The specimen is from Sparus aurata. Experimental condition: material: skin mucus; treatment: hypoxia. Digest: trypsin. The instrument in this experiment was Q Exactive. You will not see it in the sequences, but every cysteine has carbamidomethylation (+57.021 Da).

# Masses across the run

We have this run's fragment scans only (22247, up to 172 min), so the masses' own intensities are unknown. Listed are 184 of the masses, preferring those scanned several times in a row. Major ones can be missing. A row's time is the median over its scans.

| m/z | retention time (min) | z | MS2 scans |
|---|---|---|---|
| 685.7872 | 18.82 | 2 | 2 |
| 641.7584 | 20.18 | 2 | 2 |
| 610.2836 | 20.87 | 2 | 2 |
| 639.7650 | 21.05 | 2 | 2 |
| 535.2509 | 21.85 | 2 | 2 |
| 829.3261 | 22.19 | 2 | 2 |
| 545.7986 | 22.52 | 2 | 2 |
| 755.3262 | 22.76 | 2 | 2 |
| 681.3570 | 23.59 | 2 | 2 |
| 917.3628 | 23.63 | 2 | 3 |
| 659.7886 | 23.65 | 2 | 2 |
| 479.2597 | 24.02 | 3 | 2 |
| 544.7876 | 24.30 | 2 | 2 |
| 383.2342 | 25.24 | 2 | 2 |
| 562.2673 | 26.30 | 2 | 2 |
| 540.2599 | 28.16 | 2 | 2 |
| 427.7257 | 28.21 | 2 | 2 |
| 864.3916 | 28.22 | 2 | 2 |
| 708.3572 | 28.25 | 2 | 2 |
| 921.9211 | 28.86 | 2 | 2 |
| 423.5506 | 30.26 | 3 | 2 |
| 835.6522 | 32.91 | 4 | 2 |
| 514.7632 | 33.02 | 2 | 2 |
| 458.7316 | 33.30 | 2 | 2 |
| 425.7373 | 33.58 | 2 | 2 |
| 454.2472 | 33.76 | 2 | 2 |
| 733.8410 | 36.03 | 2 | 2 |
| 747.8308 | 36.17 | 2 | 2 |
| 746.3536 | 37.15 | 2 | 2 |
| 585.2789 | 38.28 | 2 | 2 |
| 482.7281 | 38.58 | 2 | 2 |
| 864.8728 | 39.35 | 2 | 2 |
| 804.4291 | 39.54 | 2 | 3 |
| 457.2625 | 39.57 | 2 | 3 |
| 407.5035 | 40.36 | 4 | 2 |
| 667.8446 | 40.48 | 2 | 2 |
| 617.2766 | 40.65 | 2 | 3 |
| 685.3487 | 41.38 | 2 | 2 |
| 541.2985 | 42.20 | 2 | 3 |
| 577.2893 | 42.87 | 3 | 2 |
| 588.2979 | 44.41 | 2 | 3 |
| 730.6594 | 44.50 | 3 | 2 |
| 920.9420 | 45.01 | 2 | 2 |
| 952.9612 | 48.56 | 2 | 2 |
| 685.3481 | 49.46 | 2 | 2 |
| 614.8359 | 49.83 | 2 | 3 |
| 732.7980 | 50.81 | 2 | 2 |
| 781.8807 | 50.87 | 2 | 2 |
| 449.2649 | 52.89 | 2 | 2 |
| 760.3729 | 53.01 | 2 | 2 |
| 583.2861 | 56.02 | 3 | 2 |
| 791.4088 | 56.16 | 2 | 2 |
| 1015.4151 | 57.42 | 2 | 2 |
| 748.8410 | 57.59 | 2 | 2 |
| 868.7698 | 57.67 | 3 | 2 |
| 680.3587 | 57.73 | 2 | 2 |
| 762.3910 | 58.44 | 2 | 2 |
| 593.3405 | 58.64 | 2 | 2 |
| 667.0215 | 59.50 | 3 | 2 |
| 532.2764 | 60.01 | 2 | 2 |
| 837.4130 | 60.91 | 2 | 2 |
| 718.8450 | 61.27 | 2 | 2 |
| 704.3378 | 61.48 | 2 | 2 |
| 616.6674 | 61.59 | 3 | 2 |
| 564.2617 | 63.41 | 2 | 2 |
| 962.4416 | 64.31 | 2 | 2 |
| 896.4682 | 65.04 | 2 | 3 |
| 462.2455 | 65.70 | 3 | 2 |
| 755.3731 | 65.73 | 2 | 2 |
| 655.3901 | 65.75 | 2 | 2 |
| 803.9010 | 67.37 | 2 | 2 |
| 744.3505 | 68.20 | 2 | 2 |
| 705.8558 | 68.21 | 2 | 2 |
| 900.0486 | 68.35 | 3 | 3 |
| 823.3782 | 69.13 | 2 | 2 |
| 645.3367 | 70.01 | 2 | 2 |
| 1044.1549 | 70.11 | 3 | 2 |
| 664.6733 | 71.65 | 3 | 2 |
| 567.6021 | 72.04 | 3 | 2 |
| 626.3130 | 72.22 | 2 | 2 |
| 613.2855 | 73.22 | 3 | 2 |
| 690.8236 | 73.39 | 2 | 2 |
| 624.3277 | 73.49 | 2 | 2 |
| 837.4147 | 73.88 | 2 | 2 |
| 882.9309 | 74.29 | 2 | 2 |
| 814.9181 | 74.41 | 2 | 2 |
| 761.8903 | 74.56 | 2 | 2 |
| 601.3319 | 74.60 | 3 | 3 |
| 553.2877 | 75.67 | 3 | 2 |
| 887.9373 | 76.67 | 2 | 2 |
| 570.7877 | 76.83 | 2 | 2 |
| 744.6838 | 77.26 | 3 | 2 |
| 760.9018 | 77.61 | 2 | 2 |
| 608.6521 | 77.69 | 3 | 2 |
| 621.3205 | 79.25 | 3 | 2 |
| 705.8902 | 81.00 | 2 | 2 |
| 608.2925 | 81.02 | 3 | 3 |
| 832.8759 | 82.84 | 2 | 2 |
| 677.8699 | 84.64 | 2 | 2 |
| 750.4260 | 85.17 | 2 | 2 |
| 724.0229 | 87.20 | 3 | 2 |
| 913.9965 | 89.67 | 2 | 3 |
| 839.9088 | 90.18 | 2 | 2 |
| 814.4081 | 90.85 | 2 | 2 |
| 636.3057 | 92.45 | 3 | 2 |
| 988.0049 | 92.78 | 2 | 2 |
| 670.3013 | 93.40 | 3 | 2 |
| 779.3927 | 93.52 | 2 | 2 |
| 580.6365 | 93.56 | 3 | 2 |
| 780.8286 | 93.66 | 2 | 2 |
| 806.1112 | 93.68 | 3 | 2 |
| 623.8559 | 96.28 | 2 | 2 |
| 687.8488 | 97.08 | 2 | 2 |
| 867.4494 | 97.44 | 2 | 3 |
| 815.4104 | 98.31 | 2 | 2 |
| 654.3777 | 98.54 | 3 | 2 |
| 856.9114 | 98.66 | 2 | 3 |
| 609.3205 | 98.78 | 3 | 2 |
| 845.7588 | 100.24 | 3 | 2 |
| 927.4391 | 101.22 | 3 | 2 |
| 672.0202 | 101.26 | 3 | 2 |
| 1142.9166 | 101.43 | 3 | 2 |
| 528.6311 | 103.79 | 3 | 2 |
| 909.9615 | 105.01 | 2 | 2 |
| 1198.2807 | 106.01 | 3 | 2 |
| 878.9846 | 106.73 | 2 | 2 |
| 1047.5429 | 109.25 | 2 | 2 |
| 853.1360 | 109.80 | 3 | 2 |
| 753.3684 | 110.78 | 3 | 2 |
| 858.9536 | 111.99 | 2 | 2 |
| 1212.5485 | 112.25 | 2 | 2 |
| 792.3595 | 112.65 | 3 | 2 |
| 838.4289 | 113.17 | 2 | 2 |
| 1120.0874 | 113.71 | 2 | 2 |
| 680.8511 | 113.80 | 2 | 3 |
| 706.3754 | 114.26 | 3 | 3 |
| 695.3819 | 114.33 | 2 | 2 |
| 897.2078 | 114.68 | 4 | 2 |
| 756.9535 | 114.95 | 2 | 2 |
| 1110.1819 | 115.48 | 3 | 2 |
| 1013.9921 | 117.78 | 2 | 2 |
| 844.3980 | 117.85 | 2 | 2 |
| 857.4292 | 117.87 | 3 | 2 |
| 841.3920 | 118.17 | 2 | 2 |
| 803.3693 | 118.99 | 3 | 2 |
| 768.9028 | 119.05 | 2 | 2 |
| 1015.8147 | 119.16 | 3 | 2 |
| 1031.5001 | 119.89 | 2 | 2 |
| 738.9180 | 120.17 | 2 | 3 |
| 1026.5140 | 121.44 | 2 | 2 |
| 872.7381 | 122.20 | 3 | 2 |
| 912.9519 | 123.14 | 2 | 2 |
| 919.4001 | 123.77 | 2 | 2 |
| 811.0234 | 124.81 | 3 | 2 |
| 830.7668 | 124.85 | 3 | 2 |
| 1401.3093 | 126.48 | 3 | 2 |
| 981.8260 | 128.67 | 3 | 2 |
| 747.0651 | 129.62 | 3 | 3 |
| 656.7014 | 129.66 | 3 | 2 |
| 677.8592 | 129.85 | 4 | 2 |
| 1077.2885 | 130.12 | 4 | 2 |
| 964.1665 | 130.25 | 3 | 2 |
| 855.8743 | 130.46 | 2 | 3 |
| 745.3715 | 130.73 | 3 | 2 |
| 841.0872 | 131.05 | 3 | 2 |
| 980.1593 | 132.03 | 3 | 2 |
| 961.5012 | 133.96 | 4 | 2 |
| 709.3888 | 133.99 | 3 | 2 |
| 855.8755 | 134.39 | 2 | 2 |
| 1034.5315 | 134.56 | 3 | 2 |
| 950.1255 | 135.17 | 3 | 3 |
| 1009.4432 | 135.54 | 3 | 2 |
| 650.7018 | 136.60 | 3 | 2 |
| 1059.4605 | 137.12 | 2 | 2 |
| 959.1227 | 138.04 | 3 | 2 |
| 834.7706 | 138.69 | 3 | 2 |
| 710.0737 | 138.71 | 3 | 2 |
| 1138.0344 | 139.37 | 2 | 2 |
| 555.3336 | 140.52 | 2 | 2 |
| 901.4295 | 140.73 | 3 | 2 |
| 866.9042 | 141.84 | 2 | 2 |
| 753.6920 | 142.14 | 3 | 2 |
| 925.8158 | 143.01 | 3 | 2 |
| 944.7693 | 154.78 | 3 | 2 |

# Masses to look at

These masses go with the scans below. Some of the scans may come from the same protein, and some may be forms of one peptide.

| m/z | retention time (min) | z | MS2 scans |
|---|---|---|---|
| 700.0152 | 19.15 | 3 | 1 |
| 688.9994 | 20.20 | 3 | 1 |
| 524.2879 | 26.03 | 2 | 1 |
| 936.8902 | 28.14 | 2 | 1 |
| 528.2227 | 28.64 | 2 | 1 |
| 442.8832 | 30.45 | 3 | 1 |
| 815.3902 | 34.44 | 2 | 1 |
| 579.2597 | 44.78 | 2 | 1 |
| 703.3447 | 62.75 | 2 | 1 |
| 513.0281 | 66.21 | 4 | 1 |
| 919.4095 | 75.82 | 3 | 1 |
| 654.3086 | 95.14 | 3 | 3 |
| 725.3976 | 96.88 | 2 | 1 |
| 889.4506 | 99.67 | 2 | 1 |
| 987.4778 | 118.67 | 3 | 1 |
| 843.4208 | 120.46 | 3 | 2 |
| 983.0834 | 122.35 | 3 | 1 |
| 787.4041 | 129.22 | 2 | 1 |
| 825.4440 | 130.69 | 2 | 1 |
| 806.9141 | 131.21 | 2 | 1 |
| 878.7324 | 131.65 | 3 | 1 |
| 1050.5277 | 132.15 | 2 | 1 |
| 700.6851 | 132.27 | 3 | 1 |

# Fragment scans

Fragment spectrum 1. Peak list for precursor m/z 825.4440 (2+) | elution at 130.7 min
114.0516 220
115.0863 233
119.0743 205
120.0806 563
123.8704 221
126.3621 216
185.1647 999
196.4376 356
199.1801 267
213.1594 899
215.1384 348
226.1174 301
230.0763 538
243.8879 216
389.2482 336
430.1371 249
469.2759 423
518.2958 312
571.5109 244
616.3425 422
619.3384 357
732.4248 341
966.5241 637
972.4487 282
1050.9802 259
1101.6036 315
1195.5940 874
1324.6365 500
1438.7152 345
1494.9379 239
Candidates:
1) VLLENDSFLTELTR: 0.99
Marked peaks: immonium F = 120.0806, a2 = 185.1647, b2 = 213.1594, int(LT) = 215.1384, int(ND) = 230.0763, y3 = 389.2482, y4 = 518.2958, y5 = 619.3384, y6 = 732.4248, y8 = 966.5241, y10 = 1195.5940, y11 = 1324.6365

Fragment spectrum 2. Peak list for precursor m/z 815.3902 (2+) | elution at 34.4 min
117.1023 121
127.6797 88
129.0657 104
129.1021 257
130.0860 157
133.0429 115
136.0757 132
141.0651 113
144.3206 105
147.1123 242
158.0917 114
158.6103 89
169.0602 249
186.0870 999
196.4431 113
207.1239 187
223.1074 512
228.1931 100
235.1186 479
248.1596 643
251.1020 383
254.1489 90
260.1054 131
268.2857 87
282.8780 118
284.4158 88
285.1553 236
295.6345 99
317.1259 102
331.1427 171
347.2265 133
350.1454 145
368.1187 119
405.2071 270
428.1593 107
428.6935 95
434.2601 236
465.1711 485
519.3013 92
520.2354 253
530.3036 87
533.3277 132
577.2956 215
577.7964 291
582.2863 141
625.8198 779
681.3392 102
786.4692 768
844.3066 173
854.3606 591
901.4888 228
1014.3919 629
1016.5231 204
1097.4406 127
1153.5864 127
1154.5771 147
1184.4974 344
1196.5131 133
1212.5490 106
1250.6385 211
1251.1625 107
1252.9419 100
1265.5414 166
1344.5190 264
Candidates:
1) SYEPHDDPGVVSVTK: 0.99
Marked peaks: y1-H2O = 129.1021, y1-NH3 = 130.0860, immonium Y = 136.0757, y1 = 147.1123, a2 = 223.1074, y2 = 248.1596, b2 = 251.1020, int(PGV) = 254.1489, y3 = 347.2265, int(PHD) = 350.1454, int(HDD) = 368.1187, y4 = 434.2601, int(PHDD) = 465.1711, y5 = 533.3277, y11 2+ = 577.2956, y11 2+ isotope = 577.7964, y12 2+ = 625.8198, y13-H2O 2+ = 681.3392, y8 = 786.4692, b7 = 844.3066, y9 = 901.4888, y10 = 1016.5231, b10 = 1097.4406, y11 = 1153.5864, b11 = 1196.5131, y12 = 1250.6385, b12-H2O = 1265.5414
Probably co-isolated: GQVCGLCGNYDGNSK/2 at m/z 814.84, with b2 = 186.0870, b3 = 285.1553, y4 = 405.2071, y5 = 520.2354, y8 = 854.3606, y9 = 1014.3919, y11 = 1184.4974, y12 = 1344.5190

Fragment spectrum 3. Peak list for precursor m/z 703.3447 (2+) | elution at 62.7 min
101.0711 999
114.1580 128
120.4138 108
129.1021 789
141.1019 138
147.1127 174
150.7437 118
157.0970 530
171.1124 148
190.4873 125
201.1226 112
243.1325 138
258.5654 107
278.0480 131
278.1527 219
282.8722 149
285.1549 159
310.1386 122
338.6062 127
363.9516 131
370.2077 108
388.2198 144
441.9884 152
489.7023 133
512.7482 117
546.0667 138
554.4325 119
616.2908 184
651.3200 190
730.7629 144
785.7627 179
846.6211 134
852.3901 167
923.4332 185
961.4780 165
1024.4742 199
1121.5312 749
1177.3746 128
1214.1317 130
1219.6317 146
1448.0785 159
Candidates:
1) GVQPTASNMLEMK: 0.99
Marked peaks: immonium Q = 101.0711, a2 = 129.1021, y1 = 147.1127, b2 = 157.0970, int(LE) = 243.1325, y2 = 278.1527, b3 = 285.1549, y9 2+ = 512.7482, y11-H2O 2+ = 616.2908, y5 = 651.3200, y7 = 852.3901, y8 = 923.4332, y9 = 1024.4742, y10 = 1121.5312

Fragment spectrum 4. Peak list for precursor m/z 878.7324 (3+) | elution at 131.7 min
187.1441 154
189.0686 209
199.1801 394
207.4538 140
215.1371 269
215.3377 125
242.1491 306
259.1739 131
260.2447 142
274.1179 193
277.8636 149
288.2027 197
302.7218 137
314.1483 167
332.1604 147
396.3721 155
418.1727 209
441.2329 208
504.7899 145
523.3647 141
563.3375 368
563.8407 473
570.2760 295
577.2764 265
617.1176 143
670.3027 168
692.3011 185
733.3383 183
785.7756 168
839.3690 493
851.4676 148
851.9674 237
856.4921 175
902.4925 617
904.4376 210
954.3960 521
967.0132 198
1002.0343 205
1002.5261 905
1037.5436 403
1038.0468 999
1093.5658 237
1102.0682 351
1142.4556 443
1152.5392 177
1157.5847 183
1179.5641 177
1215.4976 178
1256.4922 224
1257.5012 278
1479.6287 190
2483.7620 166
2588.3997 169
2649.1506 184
Candidates:
1) IIPTLEEYQQYNGMDFDCELR: 0.90
Marked peaks: a2 = 199.1801, y2 = 288.2027, y4 = 577.2764, y5 = 692.3011, y6 = 839.3690, y7 = 954.3960, y9 = 1142.4556, y10 = 1256.4922, y10 isotope = 1257.5012

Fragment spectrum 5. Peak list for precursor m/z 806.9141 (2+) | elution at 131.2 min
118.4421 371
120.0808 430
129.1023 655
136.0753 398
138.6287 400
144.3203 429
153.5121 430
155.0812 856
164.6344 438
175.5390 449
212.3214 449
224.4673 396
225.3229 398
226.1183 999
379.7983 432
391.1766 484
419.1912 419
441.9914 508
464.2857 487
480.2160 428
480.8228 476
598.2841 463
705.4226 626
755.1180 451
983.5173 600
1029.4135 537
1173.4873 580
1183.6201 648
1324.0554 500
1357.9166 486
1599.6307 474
Candidates:
1) ATAADSLYDLQGFLK: 0.90
Marked peaks: immonium F = 120.0808, y1-H2O = 129.1023, immonium Y = 136.0753, b2-H2O = 155.0812, b3-H2O = 226.1183, y4 = 464.2857, y6 = 705.4226, y8 = 983.5173, y10 = 1183.6201

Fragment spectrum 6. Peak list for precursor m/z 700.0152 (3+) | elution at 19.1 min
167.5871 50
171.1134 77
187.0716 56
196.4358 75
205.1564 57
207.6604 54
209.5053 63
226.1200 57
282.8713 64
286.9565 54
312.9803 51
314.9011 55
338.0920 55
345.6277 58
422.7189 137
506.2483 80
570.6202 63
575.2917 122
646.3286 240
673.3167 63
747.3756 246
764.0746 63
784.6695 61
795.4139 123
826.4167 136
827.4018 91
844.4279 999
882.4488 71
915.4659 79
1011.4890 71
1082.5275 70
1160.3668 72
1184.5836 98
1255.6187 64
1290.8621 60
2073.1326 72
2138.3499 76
Candidates:
1) KGPAAQQNSEATAPTAGGASQR: 0.90
Marked peaks: int(GPA) = 226.1200, y9 2+ = 422.7189, b10 2+ = 506.2483, y6 = 575.2917, y7 = 646.3286, y8 = 747.3756, b8 = 795.4139, y9-H2O = 826.4167, y9-NH3 = 827.4018, y9 = 844.4279, b9 = 882.4488, y10 = 915.4659, b10 = 1011.4890, b11 = 1082.5275

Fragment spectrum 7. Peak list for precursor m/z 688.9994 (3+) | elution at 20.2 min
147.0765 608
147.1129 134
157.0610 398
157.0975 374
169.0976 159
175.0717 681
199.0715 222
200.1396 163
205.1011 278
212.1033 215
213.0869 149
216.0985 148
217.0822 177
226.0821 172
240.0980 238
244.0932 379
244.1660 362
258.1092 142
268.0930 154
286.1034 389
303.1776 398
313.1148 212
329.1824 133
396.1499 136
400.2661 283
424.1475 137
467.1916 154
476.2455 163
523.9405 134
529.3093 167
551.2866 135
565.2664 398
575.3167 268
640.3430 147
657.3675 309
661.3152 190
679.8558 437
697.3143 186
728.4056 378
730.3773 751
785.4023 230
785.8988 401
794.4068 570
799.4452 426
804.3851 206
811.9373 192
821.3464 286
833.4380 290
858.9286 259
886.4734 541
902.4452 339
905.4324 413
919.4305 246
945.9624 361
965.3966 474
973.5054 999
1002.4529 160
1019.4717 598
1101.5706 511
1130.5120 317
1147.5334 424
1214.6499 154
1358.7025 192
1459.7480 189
Candidates:
1) SSSSEQTGSLQSSAAQERPK: 0.99
Marked peaks: a2 = 147.0765, y1 = 147.1129, b2-H2O = 157.0610, b2 = 175.0717, int(SE-H2O) = 199.0715, int(QS) = 216.0985, int(SE) = 217.0822, int(EQ-H2O) = 240.0980, b3-H2O = 244.0932, y2 = 244.1660, int(EQ) = 258.1092, int(SLQ) = 329.1824, y3 = 400.2661, y4 = 529.3093, y10 2+ = 551.2866, y5-NH3 = 640.3430, y5 = 657.3675, y13 2+ = 679.8558, y6 = 728.4056, y14 2+ = 730.3773, y15-H2O 2+ = 785.4023, y15-NH3 2+ = 785.8988, y15 2+ = 794.4068, y7 = 799.4452, y16 2+ = 858.9286, y8 = 886.4734, y17 2+ = 902.4452, y18 2+ = 945.9624, y9 = 973.5054, y10 = 1101.5706, y11 = 1214.6499, y13 = 1358.7025, y14 = 1459.7480

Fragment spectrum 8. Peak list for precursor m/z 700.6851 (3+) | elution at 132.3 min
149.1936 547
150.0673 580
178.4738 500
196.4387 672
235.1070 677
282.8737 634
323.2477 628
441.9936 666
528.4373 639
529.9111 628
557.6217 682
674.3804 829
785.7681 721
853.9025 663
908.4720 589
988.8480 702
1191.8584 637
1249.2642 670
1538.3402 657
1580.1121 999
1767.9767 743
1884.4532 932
Candidates:
1) SFANTLVDICAYAGSGNVLK: 0.60
2) none of these: 0.40
Marked peaks: b2 = 235.1070, y7 = 674.3804, y9 = 908.4720

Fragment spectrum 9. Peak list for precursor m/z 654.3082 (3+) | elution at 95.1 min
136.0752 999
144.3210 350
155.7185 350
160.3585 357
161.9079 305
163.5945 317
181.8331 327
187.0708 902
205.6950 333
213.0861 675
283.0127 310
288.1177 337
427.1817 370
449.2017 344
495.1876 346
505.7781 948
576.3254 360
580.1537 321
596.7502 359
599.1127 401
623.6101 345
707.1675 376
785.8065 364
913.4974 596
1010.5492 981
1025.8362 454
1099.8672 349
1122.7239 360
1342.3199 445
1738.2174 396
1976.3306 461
Candidates: no confident match

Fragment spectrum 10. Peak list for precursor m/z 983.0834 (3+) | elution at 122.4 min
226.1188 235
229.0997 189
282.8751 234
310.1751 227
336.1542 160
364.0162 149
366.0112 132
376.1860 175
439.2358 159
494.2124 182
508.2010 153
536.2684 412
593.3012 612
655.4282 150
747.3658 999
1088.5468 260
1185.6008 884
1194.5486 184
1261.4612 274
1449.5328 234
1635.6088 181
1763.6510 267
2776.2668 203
Candidates:
1) KPEDWDEDMDGEWEPPMIPNPEYK: 0.90
Marked peaks: int(PM) = 229.0997, y2 = 310.1751, int(PPMI) = 439.2358, b8 2+ = 508.2010, y4 = 536.2684, y10 2+ = 593.3012, y6 = 747.3658, y9 = 1088.5468, y10 = 1185.6008, b10 = 1261.4612

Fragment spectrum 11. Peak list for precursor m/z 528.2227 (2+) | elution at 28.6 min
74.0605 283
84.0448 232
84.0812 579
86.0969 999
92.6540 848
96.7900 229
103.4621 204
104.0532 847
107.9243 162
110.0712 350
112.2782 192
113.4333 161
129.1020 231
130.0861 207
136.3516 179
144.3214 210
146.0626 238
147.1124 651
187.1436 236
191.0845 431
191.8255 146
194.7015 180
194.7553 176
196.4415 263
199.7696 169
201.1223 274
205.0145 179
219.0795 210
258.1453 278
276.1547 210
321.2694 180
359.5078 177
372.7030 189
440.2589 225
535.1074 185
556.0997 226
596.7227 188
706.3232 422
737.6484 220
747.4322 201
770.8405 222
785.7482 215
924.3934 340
Candidates:
1) MSMSEVDEK: 0.99
Marked peaks: immonium E-H2O = 84.0448, immonium K-NH3 = 84.0812, immonium M = 104.0532, y1-H2O = 129.1020, y1-NH3 = 130.0861, y1 = 147.1124, a2 = 191.0845, b2 = 219.0795, y2-H2O = 258.1453, y2 = 276.1547, y6 = 706.3232, y8 = 924.3934

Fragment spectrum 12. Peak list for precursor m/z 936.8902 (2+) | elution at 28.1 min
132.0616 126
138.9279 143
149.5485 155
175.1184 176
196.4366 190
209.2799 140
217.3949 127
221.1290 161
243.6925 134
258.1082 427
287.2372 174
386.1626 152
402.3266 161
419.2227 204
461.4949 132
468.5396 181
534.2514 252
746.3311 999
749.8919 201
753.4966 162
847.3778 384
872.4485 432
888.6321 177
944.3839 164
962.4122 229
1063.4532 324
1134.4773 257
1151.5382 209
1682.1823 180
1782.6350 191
Candidates:
1) SSTFDNSATDTPDDGNTK: 0.90
Marked peaks: b3-H2O = 258.1082, y4 = 419.2227, y5 = 534.2514, y7 = 746.3311, y8 = 847.3778, y9 = 962.4122, y10 = 1063.4532

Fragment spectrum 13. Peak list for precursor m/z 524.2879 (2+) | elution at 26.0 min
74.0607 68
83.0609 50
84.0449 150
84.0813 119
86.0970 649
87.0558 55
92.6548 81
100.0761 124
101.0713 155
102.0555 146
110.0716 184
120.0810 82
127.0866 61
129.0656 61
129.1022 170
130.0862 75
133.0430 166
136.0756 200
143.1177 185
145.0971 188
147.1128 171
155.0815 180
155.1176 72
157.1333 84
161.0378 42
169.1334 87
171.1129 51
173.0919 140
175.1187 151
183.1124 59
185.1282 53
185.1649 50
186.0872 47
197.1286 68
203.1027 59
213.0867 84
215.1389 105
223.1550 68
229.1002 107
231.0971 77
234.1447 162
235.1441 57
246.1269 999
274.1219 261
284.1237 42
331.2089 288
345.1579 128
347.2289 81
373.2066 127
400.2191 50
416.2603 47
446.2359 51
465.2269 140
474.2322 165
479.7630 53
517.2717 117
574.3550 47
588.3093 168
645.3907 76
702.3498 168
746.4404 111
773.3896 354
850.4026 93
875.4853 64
Candidates:
1) ATETANIISK: 0.99
Marked peaks: immonium T = 74.0607, immonium E-H2O = 84.0449, immonium K-NH3 = 84.0813, immonium L/I = 86.0970, immonium N = 87.0558, immonium E = 102.0555, y1-H2O = 129.1022, y1-NH3 = 130.0862, a2 = 145.0971, y1 = 147.1128, b2-H2O = 155.0815, b2 = 173.0919, y2 = 234.1447, b3-H2O = 284.1237, y3 = 347.2289, int(TANI) = 400.2191, y9-H2O 2+ = 479.7630, y5 = 574.3550, y6 = 645.3907, y7 = 746.4404, y8 = 875.4853
Probably co-isolated: CLANAADGVR/2 at m/z 523.75, with y1 = 175.1187, b2 = 274.1219, y3 = 331.2089, b3 = 345.1579, y4 = 446.2359, y5 = 517.2717, y6 = 588.3093, y7 = 702.3498, y8 = 773.3896

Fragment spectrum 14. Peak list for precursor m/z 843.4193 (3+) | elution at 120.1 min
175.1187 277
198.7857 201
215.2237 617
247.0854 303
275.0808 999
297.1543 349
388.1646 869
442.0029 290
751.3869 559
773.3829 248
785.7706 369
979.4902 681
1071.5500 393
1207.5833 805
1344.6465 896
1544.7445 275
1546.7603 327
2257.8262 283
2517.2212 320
Candidates:
1) NCIALGGNLASIHNINDYNWIR: 0.90
Marked peaks: y1 = 175.1187, a2 = 247.0854, b2 = 275.0808, b3 = 388.1646, y5 = 751.3869, y9 = 1207.5833, y10 = 1344.6465, y12 = 1544.7445

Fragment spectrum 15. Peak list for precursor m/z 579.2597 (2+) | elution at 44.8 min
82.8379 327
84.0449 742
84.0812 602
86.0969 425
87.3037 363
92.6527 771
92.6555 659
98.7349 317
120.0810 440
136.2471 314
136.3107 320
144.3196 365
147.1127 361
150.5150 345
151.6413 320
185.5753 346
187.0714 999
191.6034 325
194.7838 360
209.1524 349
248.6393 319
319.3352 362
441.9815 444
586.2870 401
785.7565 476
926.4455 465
Candidates: unassigned

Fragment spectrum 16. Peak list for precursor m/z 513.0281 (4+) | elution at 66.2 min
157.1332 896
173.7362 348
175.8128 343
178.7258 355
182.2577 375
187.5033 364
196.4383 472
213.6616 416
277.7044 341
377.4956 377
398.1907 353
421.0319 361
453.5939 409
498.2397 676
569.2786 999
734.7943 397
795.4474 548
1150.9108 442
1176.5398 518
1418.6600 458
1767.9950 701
Candidates:
1) AITGFQTHTTPVLLAHGER: 0.60
2) none of these: 0.40
Marked peaks: a2 = 157.1332, y4 = 498.2397, y5 = 569.2786, y7 = 795.4474

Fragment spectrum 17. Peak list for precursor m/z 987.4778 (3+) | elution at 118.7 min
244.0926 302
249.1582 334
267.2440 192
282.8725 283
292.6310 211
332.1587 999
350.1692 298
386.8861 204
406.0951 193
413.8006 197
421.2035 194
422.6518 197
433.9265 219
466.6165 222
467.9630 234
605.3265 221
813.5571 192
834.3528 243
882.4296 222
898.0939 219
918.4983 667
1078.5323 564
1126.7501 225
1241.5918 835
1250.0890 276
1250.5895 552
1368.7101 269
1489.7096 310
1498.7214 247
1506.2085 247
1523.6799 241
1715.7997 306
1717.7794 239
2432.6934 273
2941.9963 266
Candidates:
1) VSYIGQDQLIQGCSAVYCPLEEFKR: 0.90
Marked peaks: b3-H2O = 332.1587, b3 = 350.1692, int(SYIG) = 421.2035, y7 = 918.4983, y8 = 1078.5323, y9 = 1241.5918, y12 = 1498.7214, y14 = 1715.7997

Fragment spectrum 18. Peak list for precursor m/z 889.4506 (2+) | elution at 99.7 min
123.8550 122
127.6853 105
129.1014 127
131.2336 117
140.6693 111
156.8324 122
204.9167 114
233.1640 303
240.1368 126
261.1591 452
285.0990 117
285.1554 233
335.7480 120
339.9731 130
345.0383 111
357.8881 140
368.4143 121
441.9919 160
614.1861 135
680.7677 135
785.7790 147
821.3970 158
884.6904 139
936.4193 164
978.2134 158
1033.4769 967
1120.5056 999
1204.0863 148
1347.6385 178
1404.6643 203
Candidates:
1) IFIGNLSPDTTSDELR: 0.90
Marked peaks: a2 = 233.1640, b2 = 261.1591, int(IGN) = 285.1554, y7 = 821.3970, y8 = 936.4193, y9 = 1033.4769, y10 = 1120.5056, y12 = 1347.6385, y13 = 1404.6643

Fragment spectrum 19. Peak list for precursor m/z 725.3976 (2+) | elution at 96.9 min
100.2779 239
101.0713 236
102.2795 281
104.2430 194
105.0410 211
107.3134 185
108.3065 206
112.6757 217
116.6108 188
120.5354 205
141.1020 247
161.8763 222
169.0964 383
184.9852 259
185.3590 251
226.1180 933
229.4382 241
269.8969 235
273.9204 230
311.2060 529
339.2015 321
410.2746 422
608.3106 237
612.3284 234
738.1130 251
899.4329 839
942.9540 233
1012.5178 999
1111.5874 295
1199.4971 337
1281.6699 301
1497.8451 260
Candidates:
1) PAGLVLQYGTAGFR: 0.90
Marked peaks: immonium Q = 101.0713, a2 = 141.1020, b2 = 169.0964, b3 = 226.1180, a4 = 311.2060, b4 = 339.2015, y6 = 608.3106, y8 = 899.4329, y9 = 1012.5178, y10 = 1111.5874

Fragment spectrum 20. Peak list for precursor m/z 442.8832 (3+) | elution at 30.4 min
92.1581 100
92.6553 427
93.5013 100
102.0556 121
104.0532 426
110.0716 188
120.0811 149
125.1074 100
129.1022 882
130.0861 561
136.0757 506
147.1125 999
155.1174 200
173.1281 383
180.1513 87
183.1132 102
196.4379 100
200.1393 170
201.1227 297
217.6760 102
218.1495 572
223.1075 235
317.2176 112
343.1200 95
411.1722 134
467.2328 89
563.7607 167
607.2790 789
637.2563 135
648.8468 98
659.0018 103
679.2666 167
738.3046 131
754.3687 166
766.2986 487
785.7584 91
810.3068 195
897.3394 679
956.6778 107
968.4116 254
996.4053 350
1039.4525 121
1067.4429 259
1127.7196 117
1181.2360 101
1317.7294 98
Candidates:
1) LSYDRDEMVAK: 0.99
Marked peaks: immonium E = 102.0556, immonium M = 104.0532, y1-H2O = 129.1022, y1-NH3 = 130.0861, immonium Y = 136.0757, y1 = 147.1125, a2 = 173.1281, b2-H2O = 183.1132, y2-H2O = 200.1393, b2 = 201.1227, y2 = 218.1495, y3 = 317.2176, y9 2+ = 563.7607, y10 2+ = 607.2790

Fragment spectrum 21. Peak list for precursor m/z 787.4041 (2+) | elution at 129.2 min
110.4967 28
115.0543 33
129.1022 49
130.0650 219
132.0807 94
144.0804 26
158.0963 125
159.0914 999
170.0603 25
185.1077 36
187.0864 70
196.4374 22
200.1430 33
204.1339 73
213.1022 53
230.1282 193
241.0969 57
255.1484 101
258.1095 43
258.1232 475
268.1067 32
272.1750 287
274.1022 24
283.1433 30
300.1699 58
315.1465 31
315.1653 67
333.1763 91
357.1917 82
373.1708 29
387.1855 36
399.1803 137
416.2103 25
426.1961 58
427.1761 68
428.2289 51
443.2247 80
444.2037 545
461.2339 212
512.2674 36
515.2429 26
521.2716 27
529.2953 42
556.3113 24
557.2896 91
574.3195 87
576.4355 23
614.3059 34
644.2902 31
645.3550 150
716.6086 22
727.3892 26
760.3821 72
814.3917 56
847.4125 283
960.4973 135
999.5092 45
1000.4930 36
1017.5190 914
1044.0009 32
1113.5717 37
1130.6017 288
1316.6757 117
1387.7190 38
Candidates:
1) WAWIGLSDAIQEGK: 0.99
Marked peaks: y1-H2O = 129.1022, immonium W = 159.0914, y2 = 204.1339, a2 = 230.1282, int(QE) = 258.1095, b2 = 258.1232, int(WI-CO) = 272.1750, int(SDA) = 274.1022, int(WI) = 300.1699, y3-H2O = 315.1653, y3 = 333.1763, int(WIG) = 357.1917, int(GLSD) = 373.1708, int(LSDA) = 387.1855, a3 = 416.2103, b3-H2O = 426.1961, int(AWIG) = 428.2289, y4-H2O = 443.2247, b3 = 444.2037, y4 = 461.2339, a4 = 529.2953, y5-H2O = 556.3113, b4 = 557.2896, y5 = 574.3195, b5 = 614.3059, y6 = 645.3550, b6 = 727.3892, y7 = 760.3821, y8 = 847.4125, y9 = 960.4973, y10-H2O = 999.5092, b9 = 1000.4930, y10 = 1017.5190, b10 = 1113.5717, y11 = 1130.6017, y12 = 1316.6757, y13 = 1387.7190

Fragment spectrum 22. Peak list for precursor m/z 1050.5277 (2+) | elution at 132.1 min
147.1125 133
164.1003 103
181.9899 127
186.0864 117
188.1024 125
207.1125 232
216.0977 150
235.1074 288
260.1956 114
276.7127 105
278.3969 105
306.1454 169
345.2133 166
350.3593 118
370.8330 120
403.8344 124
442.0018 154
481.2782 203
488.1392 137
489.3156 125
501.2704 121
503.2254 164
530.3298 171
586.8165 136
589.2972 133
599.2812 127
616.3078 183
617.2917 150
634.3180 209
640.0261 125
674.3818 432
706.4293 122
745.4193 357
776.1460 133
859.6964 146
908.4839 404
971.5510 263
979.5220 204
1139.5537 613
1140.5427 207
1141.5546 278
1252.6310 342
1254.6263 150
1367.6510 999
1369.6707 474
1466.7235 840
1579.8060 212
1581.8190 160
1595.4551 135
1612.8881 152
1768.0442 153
Candidates:
1) SFANTLVDICAYAGSGNVLK: 0.99
Marked peaks: y1 = 147.1125, int(AN) = 186.0864, int(NT-CO) = 188.1024, a2 = 207.1125, int(NT) = 216.0977, b2 = 235.1074, y2 = 260.1956, b3 = 306.1454, b5-H2O = 503.2254, y5 = 530.3298, b6-H2O = 616.3078, b6-NH3 = 617.2917, b6 = 634.3180, y7 = 674.3818, y8 = 745.4193, y9 = 908.4839, y10 = 979.5220, y11 = 1139.5537, y12 = 1252.6310, y13 = 1367.6510, y14 = 1466.7235, y15 = 1579.8060

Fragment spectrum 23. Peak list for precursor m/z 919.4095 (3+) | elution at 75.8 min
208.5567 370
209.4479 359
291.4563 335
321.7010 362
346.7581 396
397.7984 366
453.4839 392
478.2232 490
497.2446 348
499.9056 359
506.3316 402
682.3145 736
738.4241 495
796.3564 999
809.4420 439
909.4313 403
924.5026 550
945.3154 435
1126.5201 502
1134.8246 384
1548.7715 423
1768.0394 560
Candidates:
1) TISSSHIDDESSLGSDSEINGFTSDR: 0.60
2) none of these: 0.40
Marked peaks: y4 = 478.2232, y6 = 682.3145, y7 = 796.3564, y8 = 909.4313

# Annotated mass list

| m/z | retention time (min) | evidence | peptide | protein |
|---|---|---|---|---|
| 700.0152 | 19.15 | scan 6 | KGPAAQQNSEATAPTAGGASQR | PRRC2C |
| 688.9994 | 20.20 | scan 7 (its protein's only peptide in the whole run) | SSSSEQTGSLQSSAAQERPK | ARID1A (rests on one peptide) |
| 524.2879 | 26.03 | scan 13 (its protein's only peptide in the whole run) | ATETANIISK | PGAM5 (rests on one peptide) |
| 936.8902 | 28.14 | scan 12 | SSTFDNSATDTPDDGNTK | fam83ha |
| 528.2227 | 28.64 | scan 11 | MSMSEVDEK | AMPD3 |
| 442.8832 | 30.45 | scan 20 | LSYDRDEMVAK | TALDO1 |
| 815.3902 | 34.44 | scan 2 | SYEPHDDPGVVSVTK | TALDO1 |
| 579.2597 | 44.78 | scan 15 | no label | - |
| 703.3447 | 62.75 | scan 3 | GVQPTASNMLEMK | CRISP3 |
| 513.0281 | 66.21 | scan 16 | AITGFQTHTTPVLLAHGER (uncertain) | PSMD2, if the peptide is right |
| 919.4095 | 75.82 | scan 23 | TISSSHIDDESSLGSDSEINGFTSDR (uncertain) | TBC1D10A, if the peptide is right |
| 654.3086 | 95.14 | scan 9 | no label | - |
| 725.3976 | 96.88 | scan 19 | PAGLVLQYGTAGFR | PGM3 |
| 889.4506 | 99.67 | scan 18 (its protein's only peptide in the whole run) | IFIGNLSPDTTSDELR | RNA binding motif protein 4.1 (A0A671VE49) (rests on one peptide) |
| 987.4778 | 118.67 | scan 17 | VSYIGQDQLIQGCSAVYCPLEEFKR | ACP6 |
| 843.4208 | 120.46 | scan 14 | NCIALGGNLASIHNINDYNWIR | a variant or close relative of Galactose-specific lectin nattectin-like (A0A671YZV5) |
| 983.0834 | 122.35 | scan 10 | KPEDWDEDMDGEWEPPMIPNPEYK | calr3b |
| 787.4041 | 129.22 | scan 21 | WAWIGLSDAIQEGK | a variant or close relative of Galactose-specific lectin nattectin-like (A0A671YZV5) |
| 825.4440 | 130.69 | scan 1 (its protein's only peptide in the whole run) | VLLENDSFLTELTR | SRP14 (rests on one peptide) |
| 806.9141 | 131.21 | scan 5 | ATAADSLYDLQGFLK | DENND4C |
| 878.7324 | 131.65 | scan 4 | IIPTLEEYQQYNGMDFDCELR | HNRNPK |
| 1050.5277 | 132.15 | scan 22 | SFANTLVDICAYAGSGNVLK | PSMD2 |
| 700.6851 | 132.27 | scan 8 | SFANTLVDICAYAGSGNVLK (uncertain) | PSMD2, if the peptide is right |

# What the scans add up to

- Scans 2 and 20: 2 peptides of Transaldolase (TALDO1, A0A671TRA6). These scans cover residues 112-122 and 206-220 of its 339 residues.
- Scans 14 and 21: 2 peptides of Galactose-specific lectin nattectin-like (LOC115585363, A0A671YZV5) or of its close relatives.